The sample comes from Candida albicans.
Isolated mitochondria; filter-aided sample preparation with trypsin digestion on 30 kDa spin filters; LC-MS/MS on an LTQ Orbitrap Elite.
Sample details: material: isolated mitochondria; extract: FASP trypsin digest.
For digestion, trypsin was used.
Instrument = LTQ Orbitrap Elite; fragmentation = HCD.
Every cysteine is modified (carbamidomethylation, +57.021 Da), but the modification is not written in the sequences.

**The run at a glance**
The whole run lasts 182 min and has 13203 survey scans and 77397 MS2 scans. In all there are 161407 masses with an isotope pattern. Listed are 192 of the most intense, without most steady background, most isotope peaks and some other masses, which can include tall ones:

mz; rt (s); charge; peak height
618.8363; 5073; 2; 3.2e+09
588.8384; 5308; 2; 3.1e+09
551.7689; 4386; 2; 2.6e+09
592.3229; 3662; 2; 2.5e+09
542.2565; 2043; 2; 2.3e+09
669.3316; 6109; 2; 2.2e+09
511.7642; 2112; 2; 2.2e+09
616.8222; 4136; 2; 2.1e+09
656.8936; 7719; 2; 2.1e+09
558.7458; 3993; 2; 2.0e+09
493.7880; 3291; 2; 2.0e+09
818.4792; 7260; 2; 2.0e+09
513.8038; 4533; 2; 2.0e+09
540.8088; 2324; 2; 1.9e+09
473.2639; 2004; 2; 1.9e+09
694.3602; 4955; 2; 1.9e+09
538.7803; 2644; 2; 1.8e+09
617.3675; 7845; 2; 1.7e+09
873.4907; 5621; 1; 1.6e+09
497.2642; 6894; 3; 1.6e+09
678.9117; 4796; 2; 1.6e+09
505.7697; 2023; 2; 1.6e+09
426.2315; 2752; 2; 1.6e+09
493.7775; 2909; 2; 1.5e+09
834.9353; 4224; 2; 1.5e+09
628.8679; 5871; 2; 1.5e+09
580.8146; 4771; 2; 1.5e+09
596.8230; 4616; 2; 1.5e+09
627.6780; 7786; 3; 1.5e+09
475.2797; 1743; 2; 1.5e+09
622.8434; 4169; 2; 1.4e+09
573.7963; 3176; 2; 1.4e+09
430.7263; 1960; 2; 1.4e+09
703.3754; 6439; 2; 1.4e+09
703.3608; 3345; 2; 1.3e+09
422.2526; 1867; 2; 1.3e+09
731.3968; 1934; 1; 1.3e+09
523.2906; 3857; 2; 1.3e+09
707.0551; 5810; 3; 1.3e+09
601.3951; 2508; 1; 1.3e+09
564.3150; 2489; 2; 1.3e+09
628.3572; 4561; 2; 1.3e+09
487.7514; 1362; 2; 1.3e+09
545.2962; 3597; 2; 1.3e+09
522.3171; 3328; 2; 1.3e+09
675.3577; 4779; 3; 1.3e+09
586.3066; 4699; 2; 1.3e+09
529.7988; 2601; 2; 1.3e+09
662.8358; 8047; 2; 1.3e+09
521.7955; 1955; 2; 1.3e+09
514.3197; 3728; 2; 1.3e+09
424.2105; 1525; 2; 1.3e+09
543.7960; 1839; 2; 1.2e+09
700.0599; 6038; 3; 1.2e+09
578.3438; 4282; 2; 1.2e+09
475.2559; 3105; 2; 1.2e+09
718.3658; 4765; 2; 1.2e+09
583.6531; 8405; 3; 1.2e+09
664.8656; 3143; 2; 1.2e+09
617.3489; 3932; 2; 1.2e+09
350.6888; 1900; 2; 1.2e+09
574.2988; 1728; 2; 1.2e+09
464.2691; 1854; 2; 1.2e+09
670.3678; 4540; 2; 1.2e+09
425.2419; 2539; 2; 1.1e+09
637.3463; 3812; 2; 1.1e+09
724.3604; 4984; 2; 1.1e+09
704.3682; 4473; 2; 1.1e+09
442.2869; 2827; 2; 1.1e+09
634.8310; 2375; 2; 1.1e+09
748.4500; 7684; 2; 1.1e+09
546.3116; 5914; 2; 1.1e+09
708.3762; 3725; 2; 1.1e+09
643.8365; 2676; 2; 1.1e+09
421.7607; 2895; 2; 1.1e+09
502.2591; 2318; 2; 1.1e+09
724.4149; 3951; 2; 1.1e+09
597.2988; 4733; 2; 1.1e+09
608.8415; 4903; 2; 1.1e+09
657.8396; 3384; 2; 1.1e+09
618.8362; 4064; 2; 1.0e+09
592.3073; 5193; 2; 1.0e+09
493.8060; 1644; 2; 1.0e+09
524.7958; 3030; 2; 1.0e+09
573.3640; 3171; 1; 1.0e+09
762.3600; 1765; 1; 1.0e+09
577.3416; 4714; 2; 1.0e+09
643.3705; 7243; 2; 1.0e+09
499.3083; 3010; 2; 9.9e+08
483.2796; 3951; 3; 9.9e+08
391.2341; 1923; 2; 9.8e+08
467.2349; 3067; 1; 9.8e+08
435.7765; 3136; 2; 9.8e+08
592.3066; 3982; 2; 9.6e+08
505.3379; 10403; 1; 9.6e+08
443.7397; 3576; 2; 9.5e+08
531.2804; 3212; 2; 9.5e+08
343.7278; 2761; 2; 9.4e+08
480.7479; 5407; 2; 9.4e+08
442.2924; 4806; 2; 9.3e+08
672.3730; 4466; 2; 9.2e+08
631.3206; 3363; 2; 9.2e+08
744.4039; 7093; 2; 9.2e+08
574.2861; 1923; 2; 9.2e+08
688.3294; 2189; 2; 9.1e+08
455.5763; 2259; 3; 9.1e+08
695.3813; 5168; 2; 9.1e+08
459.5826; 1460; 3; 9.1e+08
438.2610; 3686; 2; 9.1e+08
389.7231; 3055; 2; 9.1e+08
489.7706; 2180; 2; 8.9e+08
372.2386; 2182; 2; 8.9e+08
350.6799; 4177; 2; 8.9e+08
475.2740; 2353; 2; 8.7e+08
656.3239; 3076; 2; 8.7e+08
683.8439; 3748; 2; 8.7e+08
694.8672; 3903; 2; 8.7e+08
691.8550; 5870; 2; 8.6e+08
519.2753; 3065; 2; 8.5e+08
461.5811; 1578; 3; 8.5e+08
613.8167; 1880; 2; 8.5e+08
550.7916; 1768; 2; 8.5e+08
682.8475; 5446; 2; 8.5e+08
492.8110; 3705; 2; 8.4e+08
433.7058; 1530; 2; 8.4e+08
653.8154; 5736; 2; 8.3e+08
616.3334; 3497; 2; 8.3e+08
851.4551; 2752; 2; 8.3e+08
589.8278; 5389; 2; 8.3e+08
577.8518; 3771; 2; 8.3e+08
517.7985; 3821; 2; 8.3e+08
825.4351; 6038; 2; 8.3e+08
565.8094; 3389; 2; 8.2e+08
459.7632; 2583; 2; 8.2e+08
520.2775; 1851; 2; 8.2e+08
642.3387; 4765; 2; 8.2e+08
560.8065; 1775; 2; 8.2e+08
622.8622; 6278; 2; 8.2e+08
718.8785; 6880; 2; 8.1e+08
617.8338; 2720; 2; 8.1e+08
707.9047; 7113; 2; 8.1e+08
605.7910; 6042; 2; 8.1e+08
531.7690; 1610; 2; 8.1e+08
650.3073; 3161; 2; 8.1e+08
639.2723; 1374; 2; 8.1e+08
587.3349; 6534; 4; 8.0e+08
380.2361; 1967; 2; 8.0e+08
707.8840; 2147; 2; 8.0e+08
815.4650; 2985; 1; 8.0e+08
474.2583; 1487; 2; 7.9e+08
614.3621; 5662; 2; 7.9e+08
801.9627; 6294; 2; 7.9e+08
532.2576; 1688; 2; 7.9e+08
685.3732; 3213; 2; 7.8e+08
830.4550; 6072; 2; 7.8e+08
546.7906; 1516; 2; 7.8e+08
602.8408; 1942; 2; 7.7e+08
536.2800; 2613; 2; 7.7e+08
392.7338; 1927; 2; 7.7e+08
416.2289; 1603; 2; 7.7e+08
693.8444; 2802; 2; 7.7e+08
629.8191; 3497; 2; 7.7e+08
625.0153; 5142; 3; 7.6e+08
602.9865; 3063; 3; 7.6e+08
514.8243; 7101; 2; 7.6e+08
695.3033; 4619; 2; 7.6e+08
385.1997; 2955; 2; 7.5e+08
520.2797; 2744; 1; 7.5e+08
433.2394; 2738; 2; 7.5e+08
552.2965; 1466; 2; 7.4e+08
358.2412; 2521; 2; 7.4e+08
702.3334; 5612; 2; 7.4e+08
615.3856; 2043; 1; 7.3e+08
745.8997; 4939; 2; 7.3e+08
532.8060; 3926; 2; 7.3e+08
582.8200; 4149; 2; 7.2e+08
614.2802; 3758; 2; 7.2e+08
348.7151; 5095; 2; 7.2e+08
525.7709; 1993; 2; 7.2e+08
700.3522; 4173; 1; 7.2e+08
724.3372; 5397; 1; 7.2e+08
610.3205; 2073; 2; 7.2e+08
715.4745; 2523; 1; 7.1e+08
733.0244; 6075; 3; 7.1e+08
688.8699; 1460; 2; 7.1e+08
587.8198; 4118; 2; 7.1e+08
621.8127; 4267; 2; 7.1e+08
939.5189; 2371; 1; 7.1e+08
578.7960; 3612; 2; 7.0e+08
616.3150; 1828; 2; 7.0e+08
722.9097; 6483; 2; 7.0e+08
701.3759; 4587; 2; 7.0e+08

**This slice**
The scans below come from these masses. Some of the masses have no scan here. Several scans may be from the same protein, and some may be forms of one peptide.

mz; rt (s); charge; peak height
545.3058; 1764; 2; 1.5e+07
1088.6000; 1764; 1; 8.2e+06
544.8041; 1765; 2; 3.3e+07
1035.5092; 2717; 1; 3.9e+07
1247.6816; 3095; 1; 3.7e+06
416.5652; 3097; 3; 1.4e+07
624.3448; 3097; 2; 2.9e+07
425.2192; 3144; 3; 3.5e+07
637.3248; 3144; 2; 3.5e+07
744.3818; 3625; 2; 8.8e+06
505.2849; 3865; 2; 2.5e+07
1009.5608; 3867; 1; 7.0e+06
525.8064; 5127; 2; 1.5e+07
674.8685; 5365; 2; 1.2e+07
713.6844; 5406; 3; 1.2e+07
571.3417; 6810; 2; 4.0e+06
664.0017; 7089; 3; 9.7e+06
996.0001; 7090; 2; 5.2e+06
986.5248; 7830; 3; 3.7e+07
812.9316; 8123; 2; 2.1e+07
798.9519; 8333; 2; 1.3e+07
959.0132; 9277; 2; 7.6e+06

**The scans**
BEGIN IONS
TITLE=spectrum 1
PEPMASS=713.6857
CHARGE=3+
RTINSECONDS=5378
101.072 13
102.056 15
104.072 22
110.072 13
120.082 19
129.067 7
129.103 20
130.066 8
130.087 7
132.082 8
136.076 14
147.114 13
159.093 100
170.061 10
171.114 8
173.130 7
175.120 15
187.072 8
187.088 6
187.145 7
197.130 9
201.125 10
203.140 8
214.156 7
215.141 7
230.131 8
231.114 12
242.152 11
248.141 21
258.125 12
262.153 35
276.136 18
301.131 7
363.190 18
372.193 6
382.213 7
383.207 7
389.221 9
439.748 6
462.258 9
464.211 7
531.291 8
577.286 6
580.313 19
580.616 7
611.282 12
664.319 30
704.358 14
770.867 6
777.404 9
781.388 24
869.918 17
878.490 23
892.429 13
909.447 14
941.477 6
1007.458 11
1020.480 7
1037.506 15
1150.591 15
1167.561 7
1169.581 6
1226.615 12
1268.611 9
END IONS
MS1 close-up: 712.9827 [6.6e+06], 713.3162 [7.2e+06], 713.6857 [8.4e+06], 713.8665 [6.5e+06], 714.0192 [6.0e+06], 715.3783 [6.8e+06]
Best candidate: LTWPTSNATCEPHLNIER
Reliability: probable
Peak annotations: 102.056: E immonium, 110.072: H immonium, 159.093: W immonium, 175.120: y1, 187.145: a2, 197.130: b2-H2O, 215.141: b2, 382.213: y6-H2O(2+), 383.207: b3-H2O, 439.748: y7(2+), 531.291: y4, 770.867: y13(2+), 869.918: y15(2+), 878.490: y7, 909.447: b16-H2O(2+), 1167.561: y9, 1268.611: y10
Likely co-fragmented peptide: QFIQQGLFSDSR (2+, m/z 713.36): 262.153: y2, 276.136: b2, 389.221: b3, 464.211: y4, 611.282: y5, 781.388: y7, 1037.506: y9, 1150.591: y10

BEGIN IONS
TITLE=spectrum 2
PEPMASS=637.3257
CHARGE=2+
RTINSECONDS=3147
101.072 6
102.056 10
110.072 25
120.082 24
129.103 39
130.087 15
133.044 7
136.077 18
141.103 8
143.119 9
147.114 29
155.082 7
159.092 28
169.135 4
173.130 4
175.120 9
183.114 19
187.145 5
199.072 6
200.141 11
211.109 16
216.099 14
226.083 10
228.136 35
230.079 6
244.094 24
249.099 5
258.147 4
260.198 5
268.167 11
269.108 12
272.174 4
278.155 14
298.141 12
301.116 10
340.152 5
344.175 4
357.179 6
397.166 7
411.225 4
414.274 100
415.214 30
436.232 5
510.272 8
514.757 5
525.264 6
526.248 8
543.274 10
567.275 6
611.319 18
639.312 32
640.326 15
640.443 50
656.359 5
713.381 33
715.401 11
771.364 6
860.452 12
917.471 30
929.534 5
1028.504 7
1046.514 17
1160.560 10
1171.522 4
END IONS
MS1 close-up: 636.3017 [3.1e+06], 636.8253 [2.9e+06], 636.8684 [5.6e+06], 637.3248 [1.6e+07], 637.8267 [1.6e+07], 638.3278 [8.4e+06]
Best candidate: INEGFGLQHMK
Reliability: confident
Peak annotations: 101.072: Q immonium, 102.056: E immonium, 110.072: H immonium, 120.082: F immonium, 129.103: y1-H2O, 130.087: y1-NH3, 147.114: y1, 200.141: a2, 211.109: b2-NH3, 228.136: b2, 278.155: y2, 301.116: int. NEG, 340.152: b3-NH3, 357.179: b3, 397.166: int. QHM, 415.214: y3, 436.232: int. GLQH, 514.757: y9-H2O(2+), 525.264: y4-H2O, 526.248: y4-NH3, 543.274: y4, 656.359: y5, 713.381: y6, 860.452: y7, 917.471: y8, 1028.504: y9-H2O, 1046.514: y9, 1160.560: y10

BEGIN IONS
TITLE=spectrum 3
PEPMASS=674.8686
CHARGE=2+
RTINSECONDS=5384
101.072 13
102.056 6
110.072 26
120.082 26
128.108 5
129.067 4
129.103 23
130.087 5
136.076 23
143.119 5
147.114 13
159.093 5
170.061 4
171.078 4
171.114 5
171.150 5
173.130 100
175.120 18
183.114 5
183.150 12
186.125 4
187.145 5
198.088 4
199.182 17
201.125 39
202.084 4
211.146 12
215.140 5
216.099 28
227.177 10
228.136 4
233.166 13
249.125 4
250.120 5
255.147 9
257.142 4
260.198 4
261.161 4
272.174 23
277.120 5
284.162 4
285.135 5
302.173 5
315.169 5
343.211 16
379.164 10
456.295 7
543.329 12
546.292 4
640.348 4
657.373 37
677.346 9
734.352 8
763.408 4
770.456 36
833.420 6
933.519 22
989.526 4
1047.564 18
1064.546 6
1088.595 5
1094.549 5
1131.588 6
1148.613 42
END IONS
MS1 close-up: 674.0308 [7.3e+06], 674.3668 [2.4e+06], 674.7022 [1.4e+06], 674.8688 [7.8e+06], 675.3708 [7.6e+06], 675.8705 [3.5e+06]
Best candidate: TVTNYLNSLAPR
Reliability: confident
Peak annotations: 136.076: Y immonium, 173.130: a2, 175.120: y1, 183.114: b2-H2O, 198.088: int. TN-H2O, 201.125: b2, 202.084: int. NS, 216.099: int. TN, 228.136: int. LN, 255.147: y2-NH3, 272.174: y2, 284.162: b3-H2O, 302.173: b3, 315.169: int. VTN, 343.211: y3, 379.164: int. TNY, 456.295: y4, 543.329: y5, 640.348: y6-NH3, 657.373: y6, 770.456: y7, 933.519: y8, 1047.564: y9, 1131.588: y10-NH3, 1148.613: y10

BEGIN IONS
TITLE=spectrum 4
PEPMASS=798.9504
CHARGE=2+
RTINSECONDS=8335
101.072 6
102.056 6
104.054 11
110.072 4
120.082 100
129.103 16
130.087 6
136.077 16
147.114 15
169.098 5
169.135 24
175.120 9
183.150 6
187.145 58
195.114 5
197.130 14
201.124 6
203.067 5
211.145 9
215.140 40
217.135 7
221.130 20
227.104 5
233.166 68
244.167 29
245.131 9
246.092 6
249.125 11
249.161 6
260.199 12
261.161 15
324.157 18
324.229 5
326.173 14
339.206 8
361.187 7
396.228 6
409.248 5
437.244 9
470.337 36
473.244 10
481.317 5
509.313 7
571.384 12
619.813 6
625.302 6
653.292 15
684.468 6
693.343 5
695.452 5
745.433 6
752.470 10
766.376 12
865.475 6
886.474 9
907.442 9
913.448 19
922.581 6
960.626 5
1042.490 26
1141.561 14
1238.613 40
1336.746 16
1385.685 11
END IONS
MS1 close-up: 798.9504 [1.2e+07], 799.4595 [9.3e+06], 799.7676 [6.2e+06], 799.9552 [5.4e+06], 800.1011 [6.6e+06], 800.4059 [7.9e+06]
Best candidate: FISDSSYLLTPLLK
Reliability: confident
Peak annotations: 120.082: F immonium, 129.103: y1-H2O, 130.087: y1-NH3, 136.077: Y immonium, 147.114: y1, 233.166: a2, 260.199: y2, 261.161: b2, 324.229: int. PLL, 470.337: y4, 571.384: y5, 684.468: y6, 960.626: y8, 1336.746: y12

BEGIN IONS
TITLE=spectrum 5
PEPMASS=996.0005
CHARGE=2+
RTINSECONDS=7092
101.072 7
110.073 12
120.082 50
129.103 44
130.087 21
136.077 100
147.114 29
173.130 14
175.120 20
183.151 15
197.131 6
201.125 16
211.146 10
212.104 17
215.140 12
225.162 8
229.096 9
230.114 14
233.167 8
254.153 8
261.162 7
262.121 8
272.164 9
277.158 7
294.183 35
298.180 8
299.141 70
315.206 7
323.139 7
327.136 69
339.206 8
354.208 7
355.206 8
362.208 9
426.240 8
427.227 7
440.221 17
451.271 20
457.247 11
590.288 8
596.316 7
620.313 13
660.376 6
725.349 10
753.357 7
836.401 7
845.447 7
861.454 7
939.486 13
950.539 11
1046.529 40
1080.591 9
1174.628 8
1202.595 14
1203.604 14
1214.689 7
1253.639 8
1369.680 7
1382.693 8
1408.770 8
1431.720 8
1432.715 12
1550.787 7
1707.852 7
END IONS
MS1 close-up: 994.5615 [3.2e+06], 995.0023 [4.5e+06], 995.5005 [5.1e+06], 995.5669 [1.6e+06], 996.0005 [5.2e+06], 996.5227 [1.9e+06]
Best candidate: YYLFNNKPLTDYYFK picked at isotope +2
Reliability: confident
Peak annotations: 120.082: F immonium, 129.103: y1-H2O, 130.087: y1-NH3, 136.077: Y immonium, 147.114: y1, 183.151: int. PL-CO, 197.131: int. LT-H2O, 211.146: int. PL, 215.140: int. LT, 229.096: int. NN, 233.167: int. LF-CO, 261.162: int. LF, 262.121: int. FN, 277.158: y2-NH3, 294.183: y2, 299.141: a2, 327.136: b2, 440.221: b3, 457.247: y3, 590.288: int. PLTDY, 620.313: y4, 1046.529: y8, 1174.628: y9, 1369.680: b11

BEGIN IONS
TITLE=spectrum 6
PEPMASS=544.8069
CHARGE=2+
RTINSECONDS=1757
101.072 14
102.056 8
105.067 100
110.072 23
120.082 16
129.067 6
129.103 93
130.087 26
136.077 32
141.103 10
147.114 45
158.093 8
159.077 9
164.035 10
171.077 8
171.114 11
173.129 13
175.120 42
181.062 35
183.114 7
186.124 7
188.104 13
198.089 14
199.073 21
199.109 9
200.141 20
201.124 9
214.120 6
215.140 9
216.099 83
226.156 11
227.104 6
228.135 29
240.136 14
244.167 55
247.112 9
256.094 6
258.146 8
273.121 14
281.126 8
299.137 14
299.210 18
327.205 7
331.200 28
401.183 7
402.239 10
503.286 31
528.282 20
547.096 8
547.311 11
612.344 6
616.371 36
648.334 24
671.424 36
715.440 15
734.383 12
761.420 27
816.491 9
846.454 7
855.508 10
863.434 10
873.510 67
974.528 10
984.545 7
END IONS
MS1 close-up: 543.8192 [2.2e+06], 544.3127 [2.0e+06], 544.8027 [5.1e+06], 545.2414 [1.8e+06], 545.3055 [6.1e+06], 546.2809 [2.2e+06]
Best candidate: SQGTVITASPK
Reliability: probable
Peak annotations: 101.072: Q immonium, 129.103: y1-H2O, 130.087: y1-NH3, 147.114: y1, 188.104: a2, 198.089: b2-H2O, 199.073: b2-NH3, 216.099: b2, 226.156: y2-H2O, 240.136: int. GTV-H2O, 244.167: y2, 256.094: b3-NH3, 258.146: int. GTV, 273.121: b3, 331.200: y3, 402.239: y4, 503.286: y5, 616.371: y6, 715.440: y7, 816.491: y8, 873.510: y9, 984.545: y10-NH3

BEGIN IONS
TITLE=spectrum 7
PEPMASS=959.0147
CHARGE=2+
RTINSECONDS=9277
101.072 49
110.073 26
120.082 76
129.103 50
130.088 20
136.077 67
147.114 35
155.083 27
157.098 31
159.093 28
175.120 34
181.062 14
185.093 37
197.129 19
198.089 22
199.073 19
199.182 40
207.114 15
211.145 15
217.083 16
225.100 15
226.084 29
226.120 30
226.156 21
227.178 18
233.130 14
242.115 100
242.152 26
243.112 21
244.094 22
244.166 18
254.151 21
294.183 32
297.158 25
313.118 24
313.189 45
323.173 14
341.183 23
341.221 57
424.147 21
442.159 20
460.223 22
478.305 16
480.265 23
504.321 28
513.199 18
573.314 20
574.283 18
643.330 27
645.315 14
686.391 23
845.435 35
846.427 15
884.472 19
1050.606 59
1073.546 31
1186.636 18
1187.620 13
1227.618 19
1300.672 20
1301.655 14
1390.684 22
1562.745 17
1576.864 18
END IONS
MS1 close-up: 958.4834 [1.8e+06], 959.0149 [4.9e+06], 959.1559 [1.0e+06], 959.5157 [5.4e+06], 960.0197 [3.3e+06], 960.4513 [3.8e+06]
Best candidate: SPGVSYYLPQAYLLFAK
Reliability: probable
Peak annotations: 101.072: Q immonium, 120.082: F immonium, 129.103: y1-H2O, 130.088: y1-NH3, 136.077: Y immonium, 147.114: y1, 157.098: a2, 185.093: b2, 242.115: b3, 254.151: int. PGV, 297.158: int. PQA, 313.189: a4, 323.173: b4-H2O, 341.183: b4, 460.223: int. PQAY, 478.305: y4, 686.391: int. PQAYLL, 1050.606: y9, 1576.864: y13

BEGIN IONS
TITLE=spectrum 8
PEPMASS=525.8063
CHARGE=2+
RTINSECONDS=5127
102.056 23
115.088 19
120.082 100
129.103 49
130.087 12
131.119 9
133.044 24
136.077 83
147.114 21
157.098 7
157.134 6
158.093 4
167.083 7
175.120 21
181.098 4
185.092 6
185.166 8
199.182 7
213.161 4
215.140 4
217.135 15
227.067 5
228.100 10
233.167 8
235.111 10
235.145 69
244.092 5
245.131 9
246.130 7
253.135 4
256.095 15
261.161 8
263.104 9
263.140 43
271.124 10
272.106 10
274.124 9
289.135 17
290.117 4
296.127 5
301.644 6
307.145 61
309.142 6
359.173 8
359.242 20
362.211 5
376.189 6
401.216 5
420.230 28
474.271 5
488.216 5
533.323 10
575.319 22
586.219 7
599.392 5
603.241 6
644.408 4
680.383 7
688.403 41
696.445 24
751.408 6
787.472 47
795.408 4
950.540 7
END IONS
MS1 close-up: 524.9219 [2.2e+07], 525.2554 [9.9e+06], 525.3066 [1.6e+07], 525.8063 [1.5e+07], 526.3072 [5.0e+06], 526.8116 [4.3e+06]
Best candidate: VYVLTDALR picked at isotope +1
Reliability: confident
Peak annotations: 136.077: Y immonium, 158.093: y1-NH3, 175.120: y1, 235.145: a2, 245.131: b2-H2O, 263.140: b2, 359.242: y3, 362.211: b3, 474.271: y4, 575.319: y5, 688.403: y6, 787.472: y7, 950.540: y8

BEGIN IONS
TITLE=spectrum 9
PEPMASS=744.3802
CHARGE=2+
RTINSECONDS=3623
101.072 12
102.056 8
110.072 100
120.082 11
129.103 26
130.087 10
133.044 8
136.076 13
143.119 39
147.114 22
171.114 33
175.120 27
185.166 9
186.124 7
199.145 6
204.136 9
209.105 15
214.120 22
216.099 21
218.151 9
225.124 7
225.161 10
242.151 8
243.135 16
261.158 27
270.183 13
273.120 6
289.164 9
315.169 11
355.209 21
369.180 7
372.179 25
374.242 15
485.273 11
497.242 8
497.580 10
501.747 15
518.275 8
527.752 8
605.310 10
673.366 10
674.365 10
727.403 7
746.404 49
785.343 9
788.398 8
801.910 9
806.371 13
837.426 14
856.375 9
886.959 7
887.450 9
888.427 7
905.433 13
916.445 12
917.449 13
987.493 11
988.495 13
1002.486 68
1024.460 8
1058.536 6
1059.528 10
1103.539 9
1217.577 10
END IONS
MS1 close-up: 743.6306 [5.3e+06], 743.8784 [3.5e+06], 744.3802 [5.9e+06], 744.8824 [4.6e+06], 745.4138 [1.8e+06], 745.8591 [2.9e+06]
Best candidate: GIVNTPGGWSYHAK picked at isotope +1
Reliability: confident
Peak annotations: 110.072: H immonium, 129.103: y1-H2O, 130.087: y1-NH3, 136.076: Y immonium, 143.119: a2, 147.114: y1, 171.114: b2, 186.124: int. VN-CO, 209.105: int. HA, 214.120: int. VN, 216.099: int. NT, 218.151: y2, 270.183: b3, 315.169: int. VNT, 355.209: y3, 485.273: b5, 501.747: y9(2+), 518.275: y4, 605.310: y5, 905.433: y8, 1002.486: y9, 1103.539: y10, 1217.577: y11

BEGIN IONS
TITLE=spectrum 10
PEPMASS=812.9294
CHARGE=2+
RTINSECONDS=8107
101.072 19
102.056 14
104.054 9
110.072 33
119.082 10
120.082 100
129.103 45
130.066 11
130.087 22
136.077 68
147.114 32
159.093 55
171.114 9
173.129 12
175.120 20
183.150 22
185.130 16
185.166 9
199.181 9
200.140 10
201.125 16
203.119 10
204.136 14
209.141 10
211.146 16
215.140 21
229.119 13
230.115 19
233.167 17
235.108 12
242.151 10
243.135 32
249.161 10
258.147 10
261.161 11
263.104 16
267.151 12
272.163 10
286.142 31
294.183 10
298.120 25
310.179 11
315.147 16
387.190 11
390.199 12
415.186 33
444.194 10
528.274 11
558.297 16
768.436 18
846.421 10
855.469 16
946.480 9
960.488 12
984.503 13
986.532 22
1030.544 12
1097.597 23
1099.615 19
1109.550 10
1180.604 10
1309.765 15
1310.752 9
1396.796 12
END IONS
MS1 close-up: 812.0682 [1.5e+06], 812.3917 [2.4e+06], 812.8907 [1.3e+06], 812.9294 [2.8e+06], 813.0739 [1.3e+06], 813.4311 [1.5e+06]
Best candidate: GDIEILESPITFYK
Reliability: confident
Peak annotations: 102.056: E immonium, 120.082: F immonium, 129.103: y1-H2O, 130.087: y1-NH3, 136.077: Y immonium, 147.114: y1, 258.147: a3, 286.142: b3, 310.179: y2, 387.190: a4, 415.186: b4, 528.274: b5, 558.297: y4, 768.436: y6, 855.469: y7, 1097.597: y9

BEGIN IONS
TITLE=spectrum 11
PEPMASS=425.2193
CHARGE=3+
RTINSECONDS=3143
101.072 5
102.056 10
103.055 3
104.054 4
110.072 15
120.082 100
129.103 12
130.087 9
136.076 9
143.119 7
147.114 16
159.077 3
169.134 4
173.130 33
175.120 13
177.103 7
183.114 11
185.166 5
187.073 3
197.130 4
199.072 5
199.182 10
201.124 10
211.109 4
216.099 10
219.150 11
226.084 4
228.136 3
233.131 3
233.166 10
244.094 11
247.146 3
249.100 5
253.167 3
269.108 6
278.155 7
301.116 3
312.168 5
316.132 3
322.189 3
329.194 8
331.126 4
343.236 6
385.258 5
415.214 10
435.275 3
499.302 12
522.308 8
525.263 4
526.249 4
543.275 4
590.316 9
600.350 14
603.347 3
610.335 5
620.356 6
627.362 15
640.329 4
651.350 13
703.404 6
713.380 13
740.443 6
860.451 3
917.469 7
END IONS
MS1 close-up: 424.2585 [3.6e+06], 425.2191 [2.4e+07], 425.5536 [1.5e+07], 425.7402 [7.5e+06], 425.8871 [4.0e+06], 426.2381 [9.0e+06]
The same neutral mass as scan 2, at another charge and at about the same time. Shared peaks include scan 2's b2, y1, y2, y3, y4, y6, y7 and y8.
Best candidate: INEGFGLQHMK
Reliability: confident
Peak annotations: 101.072: Q immonium, 102.056: E immonium, 104.054: M immonium, 110.072: H immonium, 120.082: F immonium, 129.103: y1-H2O, 130.087: y1-NH3, 147.114: y1, 211.109: b2-NH3, 228.136: b2, 278.155: y2, 301.116: int. NEG, 415.214: y3, 525.263: y4-H2O, 526.249: y4-NH3, 543.275: y4, 713.380: y6, 860.451: y7, 917.469: y8

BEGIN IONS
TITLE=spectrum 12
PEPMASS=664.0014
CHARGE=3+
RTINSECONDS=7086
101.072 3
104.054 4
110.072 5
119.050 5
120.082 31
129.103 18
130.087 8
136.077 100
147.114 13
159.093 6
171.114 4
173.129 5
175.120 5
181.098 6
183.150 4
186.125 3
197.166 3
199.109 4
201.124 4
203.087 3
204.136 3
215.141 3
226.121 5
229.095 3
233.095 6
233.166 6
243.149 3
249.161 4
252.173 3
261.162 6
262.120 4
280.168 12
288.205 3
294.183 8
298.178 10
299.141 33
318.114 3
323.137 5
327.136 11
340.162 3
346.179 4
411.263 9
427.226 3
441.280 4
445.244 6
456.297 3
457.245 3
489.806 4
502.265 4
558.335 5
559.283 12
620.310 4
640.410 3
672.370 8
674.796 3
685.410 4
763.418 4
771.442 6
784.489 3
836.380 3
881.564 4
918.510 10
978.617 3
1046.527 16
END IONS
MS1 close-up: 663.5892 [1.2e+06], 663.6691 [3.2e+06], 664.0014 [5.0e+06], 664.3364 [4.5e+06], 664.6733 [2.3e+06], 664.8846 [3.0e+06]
Best candidate: YYLFNNKPLTDYYFK picked at isotope +1
Reliability: probable
Peak annotations: 120.082: F immonium, 129.103: y1-H2O, 130.087: y1-NH3, 136.077: Y immonium, 147.114: y1, 215.141: int. LT, 229.095: int. NN, 233.166: int. LF-CO, 261.162: int. LF, 262.120: int. FN, 294.183: y2, 299.141: a2, 327.136: b2, 457.245: y3, 620.310: y4, 836.380: y6, 1046.527: y8

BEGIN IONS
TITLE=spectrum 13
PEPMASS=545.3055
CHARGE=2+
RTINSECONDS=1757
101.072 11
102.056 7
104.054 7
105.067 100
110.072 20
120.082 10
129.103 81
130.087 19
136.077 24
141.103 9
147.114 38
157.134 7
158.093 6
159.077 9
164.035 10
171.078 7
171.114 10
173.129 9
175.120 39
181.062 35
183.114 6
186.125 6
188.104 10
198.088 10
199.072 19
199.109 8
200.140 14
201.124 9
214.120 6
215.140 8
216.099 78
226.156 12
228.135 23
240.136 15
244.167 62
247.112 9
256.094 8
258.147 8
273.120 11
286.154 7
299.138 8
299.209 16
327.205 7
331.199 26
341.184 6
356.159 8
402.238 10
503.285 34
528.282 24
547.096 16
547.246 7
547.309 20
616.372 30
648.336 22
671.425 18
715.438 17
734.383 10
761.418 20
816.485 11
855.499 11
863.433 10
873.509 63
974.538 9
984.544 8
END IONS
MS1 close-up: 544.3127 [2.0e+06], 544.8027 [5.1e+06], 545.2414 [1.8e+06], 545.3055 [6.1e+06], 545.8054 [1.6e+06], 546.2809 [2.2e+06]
Best candidate: SQGTVITASPK picked at isotope +1
Reliability: confident
Peak annotations: 101.072: Q immonium, 129.103: y1-H2O, 130.087: y1-NH3, 147.114: y1, 188.104: a2, 198.088: b2-H2O, 199.072: b2-NH3, 216.099: b2, 226.156: y2-H2O, 240.136: int. GTV-H2O, 244.167: y2, 256.094: b3-NH3, 258.147: int. GTV, 273.120: b3, 331.199: y3, 356.159: b4-H2O, 402.238: y4, 503.285: y5, 616.372: y6, 715.438: y7, 816.485: y8, 855.499: y9-H2O, 873.509: y9, 984.544: y10-NH3

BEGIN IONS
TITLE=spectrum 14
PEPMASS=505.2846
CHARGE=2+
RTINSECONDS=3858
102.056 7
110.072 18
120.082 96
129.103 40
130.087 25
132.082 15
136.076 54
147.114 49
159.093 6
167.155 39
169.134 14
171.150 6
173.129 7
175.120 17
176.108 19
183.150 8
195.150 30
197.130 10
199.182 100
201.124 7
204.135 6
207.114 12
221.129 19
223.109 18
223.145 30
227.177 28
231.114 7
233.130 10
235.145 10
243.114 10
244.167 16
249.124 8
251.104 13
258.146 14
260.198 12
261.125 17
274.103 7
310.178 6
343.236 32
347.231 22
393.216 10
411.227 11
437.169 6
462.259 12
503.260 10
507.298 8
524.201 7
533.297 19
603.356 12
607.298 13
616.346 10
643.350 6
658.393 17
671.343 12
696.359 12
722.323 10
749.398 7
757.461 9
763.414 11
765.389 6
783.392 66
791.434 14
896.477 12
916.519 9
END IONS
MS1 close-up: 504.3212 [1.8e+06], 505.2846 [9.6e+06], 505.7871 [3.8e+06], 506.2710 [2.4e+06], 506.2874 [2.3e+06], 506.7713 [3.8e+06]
Best candidate: LLSYADSLK
Reliability: confident
Peak annotations: 129.103: y1-H2O, 130.087: y1-NH3, 136.076: Y immonium, 147.114: y1, 199.182: a2, 227.177: b2, 258.146: y5-H2O(2+), 260.198: y2, 274.103: int. ADS, 347.231: y3, 437.169: int. SYAD, 462.259: y4, 533.297: y5, 696.359: y6, 765.389: y7-H2O, 783.392: y7, 896.477: y8

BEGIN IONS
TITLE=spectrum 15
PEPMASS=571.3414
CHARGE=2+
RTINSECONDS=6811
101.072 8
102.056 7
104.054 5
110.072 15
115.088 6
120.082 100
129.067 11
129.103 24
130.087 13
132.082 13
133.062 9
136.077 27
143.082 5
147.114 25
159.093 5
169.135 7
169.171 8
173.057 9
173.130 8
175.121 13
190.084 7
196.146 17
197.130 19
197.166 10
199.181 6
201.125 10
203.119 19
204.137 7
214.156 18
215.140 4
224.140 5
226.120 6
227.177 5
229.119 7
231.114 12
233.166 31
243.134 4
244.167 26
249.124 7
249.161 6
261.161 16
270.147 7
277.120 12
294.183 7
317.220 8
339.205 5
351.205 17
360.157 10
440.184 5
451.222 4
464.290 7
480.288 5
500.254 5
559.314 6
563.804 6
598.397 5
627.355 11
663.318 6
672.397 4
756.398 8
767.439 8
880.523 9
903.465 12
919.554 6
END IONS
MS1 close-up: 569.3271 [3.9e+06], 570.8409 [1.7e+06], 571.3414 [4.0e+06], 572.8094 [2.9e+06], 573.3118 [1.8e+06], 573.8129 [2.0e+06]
Best candidate: IFLSSLYIGK picked at isotope +1
Reliability: confident
Peak annotations: 120.082: F immonium, 129.103: y1-H2O, 130.087: y1-NH3, 136.077: Y immonium, 147.114: y1, 204.137: y2, 233.166: a2, 261.161: b2, 317.220: y3, 451.222: int. SSLY, 480.288: y4, 767.439: y7, 880.523: y8, 919.554: b8-H2O

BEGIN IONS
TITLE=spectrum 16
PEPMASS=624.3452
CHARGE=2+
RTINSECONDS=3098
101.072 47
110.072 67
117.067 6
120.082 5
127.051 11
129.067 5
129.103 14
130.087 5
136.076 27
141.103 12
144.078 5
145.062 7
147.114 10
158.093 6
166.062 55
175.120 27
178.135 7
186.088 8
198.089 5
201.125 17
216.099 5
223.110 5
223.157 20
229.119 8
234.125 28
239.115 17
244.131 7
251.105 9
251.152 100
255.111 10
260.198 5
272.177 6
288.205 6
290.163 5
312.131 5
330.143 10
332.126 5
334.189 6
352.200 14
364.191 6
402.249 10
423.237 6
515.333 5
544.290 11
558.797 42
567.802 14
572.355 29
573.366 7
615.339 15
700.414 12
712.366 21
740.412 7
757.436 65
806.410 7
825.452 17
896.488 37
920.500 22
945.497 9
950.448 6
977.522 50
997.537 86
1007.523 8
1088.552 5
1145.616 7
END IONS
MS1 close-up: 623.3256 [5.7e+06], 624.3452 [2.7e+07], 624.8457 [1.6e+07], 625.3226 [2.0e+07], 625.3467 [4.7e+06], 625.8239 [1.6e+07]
Best candidate: IHTAISSLSYR
Reliability: confident
Peak annotations: 110.072: H immonium, 136.076: Y immonium, 158.093: y1-NH3, 175.120: y1, 201.125: int. IS, 223.110: int. SY-CO, 223.157: a2, 239.115: int. HT, 251.105: int. SY, 251.152: b2, 334.189: b3-H2O, 352.200: b3, 364.191: int. LSY, 423.237: b4, 558.797: y10-H2O(2+), 567.802: y10(2+), 615.339: parent-H2O(2+), 712.366: y6, 825.452: y7, 896.488: y8, 997.537: y9

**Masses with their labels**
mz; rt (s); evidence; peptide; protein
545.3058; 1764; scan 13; SQGTVITASPK picked at isotope +1; PEL1
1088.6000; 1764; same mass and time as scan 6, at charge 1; SQGTVITASPK; PEL1
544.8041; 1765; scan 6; SQGTVITASPK; PEL1
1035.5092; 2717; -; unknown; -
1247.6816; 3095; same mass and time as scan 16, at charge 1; IHTAISSLSYR; PEL1
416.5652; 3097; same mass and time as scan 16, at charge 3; IHTAISSLSYR; PEL1
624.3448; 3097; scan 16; IHTAISSLSYR; PEL1
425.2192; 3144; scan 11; INEGFGLQHMK; PEL1
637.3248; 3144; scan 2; INEGFGLQHMK; PEL1
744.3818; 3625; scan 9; GIVNTPGGWSYHAK picked at isotope +1; PEL1
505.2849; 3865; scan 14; LLSYADSLK; PEL1
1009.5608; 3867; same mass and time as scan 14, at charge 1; LLSYADSLK; PEL1
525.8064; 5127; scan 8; VYVLTDALR picked at isotope +1; PEL1
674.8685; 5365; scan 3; TVTNYLNSLAPR; PEL1
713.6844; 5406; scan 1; LTWPTSNATCEPHLNIER; PEL1
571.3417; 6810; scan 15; IFLSSLYIGK picked at isotope +1; PEL1
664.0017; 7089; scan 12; YYLFNNKPLTDYYFK picked at isotope +1; PEL1
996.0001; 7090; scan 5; YYLFNNKPLTDYYFK picked at isotope +2; PEL1
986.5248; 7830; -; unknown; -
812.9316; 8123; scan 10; GDIEILESPITFYK; PEL1
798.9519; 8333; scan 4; FISDSSYLLTPLLK; PEL1
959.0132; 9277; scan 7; SPGVSYYLPQAYLLFAK; PEL1

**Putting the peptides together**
- Scans 1, 2, 3, 4, 5, 6, 7, 8, 9, 10, 11, 12, 13, 14, 15 and 16: 13 peptides of CDP-diacylglycerol--glycerol-3-phosphate 3-phosphatidyltransferase (PEL1, A0A1D8PQL5). These scans cover residues 7-18, 24-37, 50-59, 80-88, 135-145, 172-197, 210-241, 287-295, 320-330, 337-353 and 376-389 of its 501 residues.